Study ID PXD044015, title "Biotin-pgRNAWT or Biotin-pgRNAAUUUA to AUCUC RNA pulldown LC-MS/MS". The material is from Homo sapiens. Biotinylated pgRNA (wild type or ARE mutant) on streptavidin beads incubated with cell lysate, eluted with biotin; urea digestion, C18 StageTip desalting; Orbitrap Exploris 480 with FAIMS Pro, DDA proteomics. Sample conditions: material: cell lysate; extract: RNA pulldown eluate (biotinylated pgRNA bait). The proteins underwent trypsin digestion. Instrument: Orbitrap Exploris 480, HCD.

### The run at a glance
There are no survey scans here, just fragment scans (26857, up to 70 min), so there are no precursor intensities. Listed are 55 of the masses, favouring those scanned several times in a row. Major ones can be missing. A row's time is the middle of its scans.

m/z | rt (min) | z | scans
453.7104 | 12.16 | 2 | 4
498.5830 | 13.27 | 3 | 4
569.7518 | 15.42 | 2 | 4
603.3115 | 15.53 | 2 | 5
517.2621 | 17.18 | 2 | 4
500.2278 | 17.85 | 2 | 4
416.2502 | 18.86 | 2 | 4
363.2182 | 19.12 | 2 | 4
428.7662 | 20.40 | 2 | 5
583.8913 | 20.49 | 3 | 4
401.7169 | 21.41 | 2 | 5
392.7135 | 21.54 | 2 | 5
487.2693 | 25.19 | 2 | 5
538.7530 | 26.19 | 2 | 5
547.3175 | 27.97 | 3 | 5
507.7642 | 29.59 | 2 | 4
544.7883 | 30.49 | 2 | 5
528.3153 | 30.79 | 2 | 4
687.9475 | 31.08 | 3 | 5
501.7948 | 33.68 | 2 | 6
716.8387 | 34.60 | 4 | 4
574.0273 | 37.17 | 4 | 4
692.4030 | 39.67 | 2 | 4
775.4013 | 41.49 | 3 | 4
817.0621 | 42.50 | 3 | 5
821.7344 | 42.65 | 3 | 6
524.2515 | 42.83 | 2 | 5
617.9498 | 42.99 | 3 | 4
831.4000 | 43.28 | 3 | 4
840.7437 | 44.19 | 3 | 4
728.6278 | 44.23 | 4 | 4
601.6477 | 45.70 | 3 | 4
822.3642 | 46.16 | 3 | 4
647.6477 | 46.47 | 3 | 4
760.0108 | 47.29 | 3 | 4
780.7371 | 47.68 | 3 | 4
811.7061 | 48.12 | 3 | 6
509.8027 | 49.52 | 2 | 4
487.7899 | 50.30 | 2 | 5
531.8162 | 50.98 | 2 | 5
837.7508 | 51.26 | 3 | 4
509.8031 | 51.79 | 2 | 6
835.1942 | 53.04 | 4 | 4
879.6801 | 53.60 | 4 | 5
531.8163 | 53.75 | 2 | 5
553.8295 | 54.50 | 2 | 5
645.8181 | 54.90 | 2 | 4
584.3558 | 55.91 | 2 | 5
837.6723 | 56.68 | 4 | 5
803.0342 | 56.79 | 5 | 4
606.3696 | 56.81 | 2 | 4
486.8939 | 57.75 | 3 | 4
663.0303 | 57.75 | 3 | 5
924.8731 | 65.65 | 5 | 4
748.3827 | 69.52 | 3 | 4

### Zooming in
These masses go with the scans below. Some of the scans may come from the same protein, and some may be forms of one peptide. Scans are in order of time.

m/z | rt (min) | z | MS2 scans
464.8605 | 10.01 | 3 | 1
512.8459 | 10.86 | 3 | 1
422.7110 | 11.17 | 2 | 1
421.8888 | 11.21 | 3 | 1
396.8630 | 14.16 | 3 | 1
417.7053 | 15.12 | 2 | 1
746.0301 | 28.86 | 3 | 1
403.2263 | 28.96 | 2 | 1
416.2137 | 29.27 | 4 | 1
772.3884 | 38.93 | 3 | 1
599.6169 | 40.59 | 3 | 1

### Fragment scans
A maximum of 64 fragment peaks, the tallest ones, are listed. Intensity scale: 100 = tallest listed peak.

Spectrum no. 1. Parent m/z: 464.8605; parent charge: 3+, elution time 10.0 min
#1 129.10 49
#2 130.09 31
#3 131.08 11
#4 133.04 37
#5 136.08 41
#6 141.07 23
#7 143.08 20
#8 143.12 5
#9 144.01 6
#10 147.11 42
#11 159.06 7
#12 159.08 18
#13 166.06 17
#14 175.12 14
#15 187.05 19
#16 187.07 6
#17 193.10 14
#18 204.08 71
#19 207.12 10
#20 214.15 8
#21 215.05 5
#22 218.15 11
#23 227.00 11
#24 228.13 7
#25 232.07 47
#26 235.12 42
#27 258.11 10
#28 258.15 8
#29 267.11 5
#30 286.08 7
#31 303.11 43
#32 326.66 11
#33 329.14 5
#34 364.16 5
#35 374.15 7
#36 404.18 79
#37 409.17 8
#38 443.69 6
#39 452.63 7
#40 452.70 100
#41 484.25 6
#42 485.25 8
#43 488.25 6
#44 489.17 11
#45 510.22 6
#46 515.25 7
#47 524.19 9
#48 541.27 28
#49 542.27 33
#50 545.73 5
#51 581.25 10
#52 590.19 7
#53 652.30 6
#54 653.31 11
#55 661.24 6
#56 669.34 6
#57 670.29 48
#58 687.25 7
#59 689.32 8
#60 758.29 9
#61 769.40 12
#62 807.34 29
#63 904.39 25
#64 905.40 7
Fragment annotation:
147.11	y1+ +K
218.15	y2+ +A
670.29	y5+ +EC[Carbamidomethyl]Y
807.34	y6+ +H
404.18	y6++
904.39	y7+ +P
452.70	y7++
510.22	y8++ +D
545.73	y9++ +A
581.25	y10++ +A
232.07	b2+ +C[Carbamidomethyl]A
303.11	b3+ +A
374.15	b4+ +A
489.17	b5+ +D
129.10	y1-H2O+
130.09	y1-NH3+
443.69	y7-H2O++
133.04	a1+
204.08	a2+
143.08	internal AA
159.08	internal AD-CO
187.07	internal AD
207.12	internal PH-CO
235.12	internal PH
258.11	internal AAD
267.11	internal HE
364.16	internal PHE
524.19	internal PHEC[Carbamidomethyl]
758.29	internal PHEC[Carbamidomethyl]YA
136.08	Imm-Y
Putative IDs:
#1 C[Carbamidomethyl]AAADPHEC[Carbamidomethyl]YAK (99%)
Source protein: Albumin (ALB, P02768)

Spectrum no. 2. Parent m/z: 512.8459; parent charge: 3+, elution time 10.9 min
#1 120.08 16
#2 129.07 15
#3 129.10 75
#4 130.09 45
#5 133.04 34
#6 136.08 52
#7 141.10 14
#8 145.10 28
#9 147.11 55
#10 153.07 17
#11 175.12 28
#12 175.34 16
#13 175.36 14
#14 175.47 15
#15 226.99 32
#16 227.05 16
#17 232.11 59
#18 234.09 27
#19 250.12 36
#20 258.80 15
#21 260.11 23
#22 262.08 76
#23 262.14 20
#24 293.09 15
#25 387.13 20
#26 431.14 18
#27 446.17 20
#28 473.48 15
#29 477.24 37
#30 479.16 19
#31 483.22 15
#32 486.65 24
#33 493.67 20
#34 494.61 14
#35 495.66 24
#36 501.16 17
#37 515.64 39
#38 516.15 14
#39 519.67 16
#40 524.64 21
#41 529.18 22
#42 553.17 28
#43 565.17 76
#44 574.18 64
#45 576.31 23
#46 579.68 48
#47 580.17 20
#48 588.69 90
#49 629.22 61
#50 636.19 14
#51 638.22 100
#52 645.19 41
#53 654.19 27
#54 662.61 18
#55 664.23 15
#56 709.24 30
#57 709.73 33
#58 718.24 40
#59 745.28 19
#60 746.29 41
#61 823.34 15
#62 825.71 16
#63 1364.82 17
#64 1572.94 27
Fragment annotation:
147.11	y1+ +K
262.14	y2+ +D
431.14	y7++
495.66	y8++ +E
553.17	y9++ +D
588.69	y10++ +A
638.22	y11++ +V
718.24	y12++ +C[Carbamidomethyl]
479.16	y12+++
262.08	b2+ +TC[Carbamidomethyl]
129.10	y1-H2O+
130.09	y1-NH3+
486.65	y8-H2O++
579.68	y10-H2O++
580.17	y10-NH3++
629.22	y11-H2O++
709.24	y12-H2O++
709.73	y12-NH3++
745.28	b7-H2O+
234.09	a2+
446.17	internal C[Carbamidomethyl]VAD
133.04	Imm-C(cam)
Putative IDs:
#1 TC[Carbamidomethyl]VADESAENC[Carbamidomethyl]DK with a calcium ion in place of two protons (+37.947 Da); the site is not settled (90%)
Source protein: Albumin (ALB, P02768)

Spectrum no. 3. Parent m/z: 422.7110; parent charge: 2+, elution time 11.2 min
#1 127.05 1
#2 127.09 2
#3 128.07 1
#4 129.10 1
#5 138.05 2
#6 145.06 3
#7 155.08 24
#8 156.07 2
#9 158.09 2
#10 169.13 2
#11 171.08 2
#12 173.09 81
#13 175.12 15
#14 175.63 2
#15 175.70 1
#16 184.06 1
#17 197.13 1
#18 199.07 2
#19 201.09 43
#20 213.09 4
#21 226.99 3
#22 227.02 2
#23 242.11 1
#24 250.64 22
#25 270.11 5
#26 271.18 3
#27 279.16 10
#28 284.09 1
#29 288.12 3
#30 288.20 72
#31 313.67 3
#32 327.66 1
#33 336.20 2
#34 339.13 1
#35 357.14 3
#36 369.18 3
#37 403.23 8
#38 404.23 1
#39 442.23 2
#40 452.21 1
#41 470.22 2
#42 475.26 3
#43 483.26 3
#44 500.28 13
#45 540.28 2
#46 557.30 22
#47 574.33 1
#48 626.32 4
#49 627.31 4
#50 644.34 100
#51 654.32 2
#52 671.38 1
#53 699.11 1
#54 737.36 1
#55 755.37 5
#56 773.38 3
Fragment annotation:
175.12	y1+ +R
288.20	y2+ +L
403.23	y3+ +D
500.28	y4+ +P
250.64	y4++
557.30	y5+ +G
279.16	y5++
644.34	y6+ +S
773.38	y7+ +E
201.09	b2+ +AE
288.12	b3+ +S
158.09	y1-NH3+
271.18	y2-NH3+
483.26	y4-NH3+
540.28	y5-NH3+
626.32	y6-H2O+
627.31	y6-NH3+
313.67	y6-H2O++
755.37	y7-H2O+
270.11	b3-H2O+
173.09	a2+
127.05	internal SG-H2O
127.09	internal GP-CO
145.06	internal SG
155.08	internal GP
213.09	internal PD
242.11	internal SGP
357.14	internal SGPD
Putative IDs:
#1 AESGPDLR (99%)
Source protein: Desmoplakin (DSP, P15924)

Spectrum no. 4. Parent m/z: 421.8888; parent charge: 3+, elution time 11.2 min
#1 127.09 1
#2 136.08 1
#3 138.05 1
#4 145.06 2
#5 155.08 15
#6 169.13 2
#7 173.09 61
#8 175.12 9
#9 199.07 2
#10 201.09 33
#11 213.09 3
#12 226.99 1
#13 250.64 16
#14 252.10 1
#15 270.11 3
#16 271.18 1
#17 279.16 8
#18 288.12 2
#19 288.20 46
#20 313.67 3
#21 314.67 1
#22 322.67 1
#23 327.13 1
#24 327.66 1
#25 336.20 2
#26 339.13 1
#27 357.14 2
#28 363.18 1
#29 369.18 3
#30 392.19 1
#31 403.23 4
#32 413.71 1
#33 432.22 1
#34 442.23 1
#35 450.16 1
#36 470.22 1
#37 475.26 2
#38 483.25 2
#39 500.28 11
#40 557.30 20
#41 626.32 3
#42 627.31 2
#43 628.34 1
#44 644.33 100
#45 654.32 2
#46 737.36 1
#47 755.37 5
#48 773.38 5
Fragment annotation:
175.12	y1+ +R
288.20	y2+ +L
403.23	y3+ +D
500.28	y4+ +P
250.64	y4++
557.30	y5+ +G
279.16	y5++
644.33	y6+ +S
322.67	y6++
773.38	y7+ +E
271.18	y2-NH3+
483.25	y4-NH3+
626.32	y6-H2O+
627.31	y6-NH3+
313.67	y6-H2O++
755.37	y7-H2O+
413.71	y8-H2O++
127.09	internal GP-CO
145.06	internal SG
155.08	internal GP
173.09	internal AE-CO
201.09	internal AE
213.09	internal PD
270.11	internal GPD
288.12	internal AES
357.14	internal SGPD
Putative IDs:
#1 M[Oxidation]IRAESGPDLR with an M+3 precursor (99%)
Source protein: Desmoplakin (DSP, P15924)

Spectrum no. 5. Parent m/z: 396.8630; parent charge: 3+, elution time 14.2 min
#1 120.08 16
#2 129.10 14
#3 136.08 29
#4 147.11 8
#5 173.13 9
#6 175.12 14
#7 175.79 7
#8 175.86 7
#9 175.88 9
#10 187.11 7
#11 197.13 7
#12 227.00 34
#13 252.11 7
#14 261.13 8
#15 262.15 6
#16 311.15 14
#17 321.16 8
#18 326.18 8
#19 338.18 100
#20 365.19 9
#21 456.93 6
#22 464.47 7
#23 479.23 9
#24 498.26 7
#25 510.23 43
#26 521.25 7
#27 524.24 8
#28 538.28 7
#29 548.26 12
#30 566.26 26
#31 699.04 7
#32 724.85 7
Fragment annotation:
175.12	y1+ +R
338.18	y2+ +Y
510.23	y4+ +GD
365.19	b3+ +[Carbamidomethyl]-GIH
479.23	b4+ +N
566.26	b5+ +S
321.16	y2-NH3+
548.26	b5-H2O+
136.08	Imm-Y
Putative IDs:
#1 [Carbamidomethyl]-GIHNSIGDYR (65%)
#2 GIH[Carbamidomethyl]NSIGDYR (10%)
Source protein: Desmoplakin (DSP, P15924), if the peptide is right

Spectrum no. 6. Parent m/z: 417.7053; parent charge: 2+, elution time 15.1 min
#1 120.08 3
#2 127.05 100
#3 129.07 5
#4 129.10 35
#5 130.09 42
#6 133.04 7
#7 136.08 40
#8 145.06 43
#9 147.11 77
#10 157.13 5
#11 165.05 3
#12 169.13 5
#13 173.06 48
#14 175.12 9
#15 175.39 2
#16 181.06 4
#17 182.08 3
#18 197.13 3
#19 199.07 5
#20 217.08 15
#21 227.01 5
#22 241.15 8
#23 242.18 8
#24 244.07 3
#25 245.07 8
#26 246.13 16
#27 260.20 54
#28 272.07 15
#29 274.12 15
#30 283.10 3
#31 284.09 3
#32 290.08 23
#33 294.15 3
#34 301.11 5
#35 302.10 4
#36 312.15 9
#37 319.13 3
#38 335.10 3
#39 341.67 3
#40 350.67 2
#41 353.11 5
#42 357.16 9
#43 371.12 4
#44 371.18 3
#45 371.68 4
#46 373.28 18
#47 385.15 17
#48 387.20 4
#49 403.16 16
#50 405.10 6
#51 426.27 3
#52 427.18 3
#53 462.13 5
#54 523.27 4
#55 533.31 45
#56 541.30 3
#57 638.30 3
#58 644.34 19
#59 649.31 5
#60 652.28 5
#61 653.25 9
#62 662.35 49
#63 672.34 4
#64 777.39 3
Fragment annotation:
147.11	y1+ +K
260.20	y2+ +L
373.28	y3+ +I
533.31	y4+ +C[Carbamidomethyl]
662.35	y5+ +E
777.39	y6+ +D
173.06	b2+ +GD
302.10	b3+ +E
462.13	b4+ +C[Carbamidomethyl]
129.10	y1-H2O+
130.09	y1-NH3+
242.18	y2-H2O+
644.34	y5-H2O+
284.09	b3-H2O+
145.06	a2+
217.08	internal DE-CO
245.07	internal DE
246.13	internal C[Carbamidomethyl]I-CO
272.07	internal EC[Carbamidomethyl]-H2O
274.12	internal C[Carbamidomethyl]I
290.08	internal EC[Carbamidomethyl]
385.15	internal EC[Carbamidomethyl]I-H2O
387.20	internal C[Carbamidomethyl]IL
403.16	internal EC[Carbamidomethyl]I
405.10	internal DEC[Carbamidomethyl]
133.04	Imm-C(cam)
Putative IDs:
#1 GDEC[Carbamidomethyl]ILK (99%)
Source protein: Desmoplakin (DSP, P15924)

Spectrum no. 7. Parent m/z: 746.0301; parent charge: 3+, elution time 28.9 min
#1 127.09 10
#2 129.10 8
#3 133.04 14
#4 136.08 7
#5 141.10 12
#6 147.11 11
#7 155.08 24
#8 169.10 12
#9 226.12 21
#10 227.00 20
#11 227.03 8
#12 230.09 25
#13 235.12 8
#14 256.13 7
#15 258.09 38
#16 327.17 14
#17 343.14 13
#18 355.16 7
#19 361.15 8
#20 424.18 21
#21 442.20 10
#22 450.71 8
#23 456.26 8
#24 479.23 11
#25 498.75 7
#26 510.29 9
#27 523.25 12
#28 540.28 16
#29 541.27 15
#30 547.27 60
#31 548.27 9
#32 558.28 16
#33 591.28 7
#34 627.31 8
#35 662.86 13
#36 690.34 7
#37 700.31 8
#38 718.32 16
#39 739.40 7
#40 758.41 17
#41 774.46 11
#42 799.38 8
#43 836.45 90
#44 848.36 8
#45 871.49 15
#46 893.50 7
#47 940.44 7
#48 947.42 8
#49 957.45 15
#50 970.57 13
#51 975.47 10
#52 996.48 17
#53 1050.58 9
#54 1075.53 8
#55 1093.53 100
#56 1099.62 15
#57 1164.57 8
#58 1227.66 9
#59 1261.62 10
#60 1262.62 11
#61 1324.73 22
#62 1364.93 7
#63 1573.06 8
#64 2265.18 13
Fragment annotation:
147.11	y1+ +K
510.29	y4+ +TYV
739.40	y6+ +TQ
836.45	y7+ +P
996.48	y8+ +C[Carbamidomethyl]
498.75	y8++
1093.53	y9+ +P
547.27	y9++
1164.57	y10+ +A
1261.62	y11+ +P
558.28	b5+
718.32	b6+ +C[Carbamidomethyl]
129.10	y1-H2O+
1075.53	y9-H2O+
540.28	b5-H2O+
700.31	b6-H2O+
799.38	b7-H2O+
957.45	b9-H2O+
127.09	internal GP-CO
141.10	internal PA-CO
155.08	internal GP
169.10	internal PA
226.12	internal GPA
256.13	internal TGP
258.09	internal PC[Carbamidomethyl]
327.17	internal PTQ
343.14	internal TVC[Carbamidomethyl]-H2O
361.15	internal TVC[Carbamidomethyl]
591.28	internal PTQTY
690.34	internal PTQTYV
133.04	Imm-C(cam)
136.08	Imm-Y
1262.62	y11+ iso1
Putative IDs:
#1 QTQTVC[Carbamidomethyl]VTGPAPC[Carbamidomethyl]PTQTYVK (99%)
Source protein: Protein KPLCE (KPLCE, Q5T750)

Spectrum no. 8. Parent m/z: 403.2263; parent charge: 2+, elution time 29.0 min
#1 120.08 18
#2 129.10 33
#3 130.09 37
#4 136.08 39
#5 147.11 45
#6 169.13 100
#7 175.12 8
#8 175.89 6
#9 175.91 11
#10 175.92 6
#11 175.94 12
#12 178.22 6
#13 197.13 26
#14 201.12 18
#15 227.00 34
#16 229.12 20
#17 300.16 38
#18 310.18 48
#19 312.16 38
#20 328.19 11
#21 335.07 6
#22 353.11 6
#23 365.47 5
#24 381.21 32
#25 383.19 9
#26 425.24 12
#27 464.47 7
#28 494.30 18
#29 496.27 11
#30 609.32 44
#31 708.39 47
Fragment annotation:
147.11	y1+ +K
310.18	y2+ +Y
381.21	y3+ +A
494.30	y4+ +I
609.32	y5+ +D
708.39	y6+ +V
197.13	b2+ +PV
312.16	b3+ +D
425.24	b4+ +I
496.27	b5+ +A
129.10	y1-H2O+
130.09	y1-NH3+
169.13	a2+
201.12	internal DI-CO
229.12	internal DI
300.16	internal DIA
328.19	internal VDI
136.08	Imm-Y
Putative IDs:
#1 PVDIAYK (99%)
Source protein: Desmoplakin (DSP, P15924)

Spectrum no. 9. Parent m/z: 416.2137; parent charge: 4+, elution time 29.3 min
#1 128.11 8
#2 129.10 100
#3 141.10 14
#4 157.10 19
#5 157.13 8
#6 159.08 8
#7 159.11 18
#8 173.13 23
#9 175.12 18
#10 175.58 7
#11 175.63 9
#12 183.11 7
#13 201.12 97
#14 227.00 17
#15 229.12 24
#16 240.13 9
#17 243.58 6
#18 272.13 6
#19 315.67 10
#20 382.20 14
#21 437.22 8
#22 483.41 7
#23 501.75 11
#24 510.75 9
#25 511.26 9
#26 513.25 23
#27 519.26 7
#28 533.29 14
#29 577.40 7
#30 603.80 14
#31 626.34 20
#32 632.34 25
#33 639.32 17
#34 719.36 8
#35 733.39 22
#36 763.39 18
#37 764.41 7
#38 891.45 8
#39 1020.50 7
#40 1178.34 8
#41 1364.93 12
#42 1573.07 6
Fragment annotation:
175.12	y1+ +R
513.25	y4+ +NSH
626.34	y5+ +I
763.39	y6+ +H
382.20	y6++
891.45	y7+ +Q
1020.50	y8+ +E
510.75	y8++
603.80	y10++ +SV
639.32	y11++ +A
157.10	b2+ +GV
272.13	b3+ +D
437.22	y7-H2O++
501.75	y8-H2O++
129.10	a2+
159.08	internal AS
201.12	internal DL-CO
229.12	internal DL
Putative IDs:
#1 GVDLASVEQHINSHR (99%)
Source protein: Desmoplakin (DSP, P15924)

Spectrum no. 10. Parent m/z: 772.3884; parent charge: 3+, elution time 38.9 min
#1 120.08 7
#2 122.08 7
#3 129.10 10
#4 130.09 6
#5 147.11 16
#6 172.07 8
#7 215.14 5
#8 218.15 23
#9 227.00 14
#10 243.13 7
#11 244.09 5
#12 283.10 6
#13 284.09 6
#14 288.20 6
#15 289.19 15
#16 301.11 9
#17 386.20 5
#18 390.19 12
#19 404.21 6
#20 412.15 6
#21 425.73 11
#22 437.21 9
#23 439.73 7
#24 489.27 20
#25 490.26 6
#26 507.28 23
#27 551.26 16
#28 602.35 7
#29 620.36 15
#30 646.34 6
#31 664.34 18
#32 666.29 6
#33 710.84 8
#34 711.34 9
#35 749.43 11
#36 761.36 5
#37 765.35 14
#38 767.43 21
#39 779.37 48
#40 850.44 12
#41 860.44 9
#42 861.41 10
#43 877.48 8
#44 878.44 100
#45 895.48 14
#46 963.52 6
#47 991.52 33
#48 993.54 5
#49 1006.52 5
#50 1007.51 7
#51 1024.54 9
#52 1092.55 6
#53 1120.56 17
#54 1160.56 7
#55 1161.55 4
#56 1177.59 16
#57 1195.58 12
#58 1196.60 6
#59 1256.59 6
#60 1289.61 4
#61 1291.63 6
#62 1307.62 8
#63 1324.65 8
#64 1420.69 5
Fragment annotation:
1324.65	y12+
172.07	b2+ +NG
301.11	b3+ +E
779.37	b7+
390.19	b7++
878.44	b8+ +V
439.73	b8++
991.52	b9+ +L
386.20	y3-NH3+
1307.62	y12-NH3+
1420.69	y13-NH3+
1092.55	y20-NH3++
283.10	b3-H2O+
284.09	b3-NH3+
412.15	b4-H2O+
761.36	b7-H2O+
861.41	b8-NH3+
850.44	a8+
963.52	a9+
Putative IDs:
#1 NGEEIHVVLDTPPDPALDEVR (90%)
Source protein: Phosphatidylinositol 4,5-bisphosphate 3-kinase catalytic subunit gamma isoform (PIK3CG, P48736)

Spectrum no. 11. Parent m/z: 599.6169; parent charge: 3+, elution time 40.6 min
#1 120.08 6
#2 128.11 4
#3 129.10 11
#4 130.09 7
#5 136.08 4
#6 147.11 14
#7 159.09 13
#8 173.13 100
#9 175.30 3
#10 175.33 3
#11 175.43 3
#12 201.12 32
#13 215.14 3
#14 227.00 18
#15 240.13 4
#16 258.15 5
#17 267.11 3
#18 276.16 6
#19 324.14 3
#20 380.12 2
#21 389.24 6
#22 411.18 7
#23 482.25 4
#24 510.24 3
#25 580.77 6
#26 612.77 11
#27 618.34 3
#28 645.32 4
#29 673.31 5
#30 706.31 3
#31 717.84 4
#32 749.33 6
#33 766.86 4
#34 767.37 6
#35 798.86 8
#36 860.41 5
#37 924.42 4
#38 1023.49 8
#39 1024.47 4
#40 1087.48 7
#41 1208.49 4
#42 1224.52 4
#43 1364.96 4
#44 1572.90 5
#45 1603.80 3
Fragment annotation:
147.11	y1+ +K
276.16	y2+ +E
389.24	y3+ +I
924.42	y7+
1087.48	y8+ +Y
612.77	y9++ +H
749.33	y11++ +SW
798.86	y12++ +V
201.12	b2+ +SL
129.10	y1-H2O+
130.09	y1-NH3+
258.15	y2-H2O+
580.77	y9-CH4SO++
766.86	y12-CH4SO++
173.13	a2+
324.14	internal WH
411.18	internal SWH
510.24	internal VSWH
136.08	Imm-Y
159.09	Imm-W
767.37	y12-CH4SO++ iso1
Putative IDs:
#1 SLVSWHYC[Carbamidomethyl]M[Oxidation]IDIEK (99%)
Source protein: Desmoplakin (DSP, P15924)

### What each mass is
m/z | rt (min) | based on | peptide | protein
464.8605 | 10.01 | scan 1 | C[Carbamidomethyl]AAADPHEC[Carbamidomethyl]YAK | ALB
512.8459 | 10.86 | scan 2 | TC[Carbamidomethyl]VADESAENC[Carbamidomethyl]DK with a calcium ion in place of two protons (+37.947 Da) (unlocalised) | ALB
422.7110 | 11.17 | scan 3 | AESGPDLR | DSP
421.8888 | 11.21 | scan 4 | M[Oxidation]IRAESGPDLR with an M+3 precursor | DSP
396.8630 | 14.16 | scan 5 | [Carbamidomethyl]-GIHNSIGDYR (uncertain) | DSP, if the peptide is right
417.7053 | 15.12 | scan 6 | GDEC[Carbamidomethyl]ILK | DSP
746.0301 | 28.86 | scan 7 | QTQTVC[Carbamidomethyl]VTGPAPC[Carbamidomethyl]PTQTYVK | KPLCE
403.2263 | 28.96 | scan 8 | PVDIAYK | DSP
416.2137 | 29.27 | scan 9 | GVDLASVEQHINSHR | DSP
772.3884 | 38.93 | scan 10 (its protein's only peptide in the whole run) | NGEEIHVVLDTPPDPALDEVR | PIK3CG (rests on one peptide)
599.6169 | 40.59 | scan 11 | SLVSWHYC[Carbamidomethyl]M[Oxidation]IDIEK | DSP

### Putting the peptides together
- Scans 1 and 2: 2 peptides of Albumin (ALB, P02768). These scans cover residues 76-88 and 385-396 of its 609 residues.
- Scans 3, 4, 6, 8, 9 and 11: 6 peptides of Desmoplakin (DSP, P15924). These scans cover residues 17-27, 208-222, 479-485, 546-559 and 2387-2393 of its 2871 residues. Scan 5 may belong here too.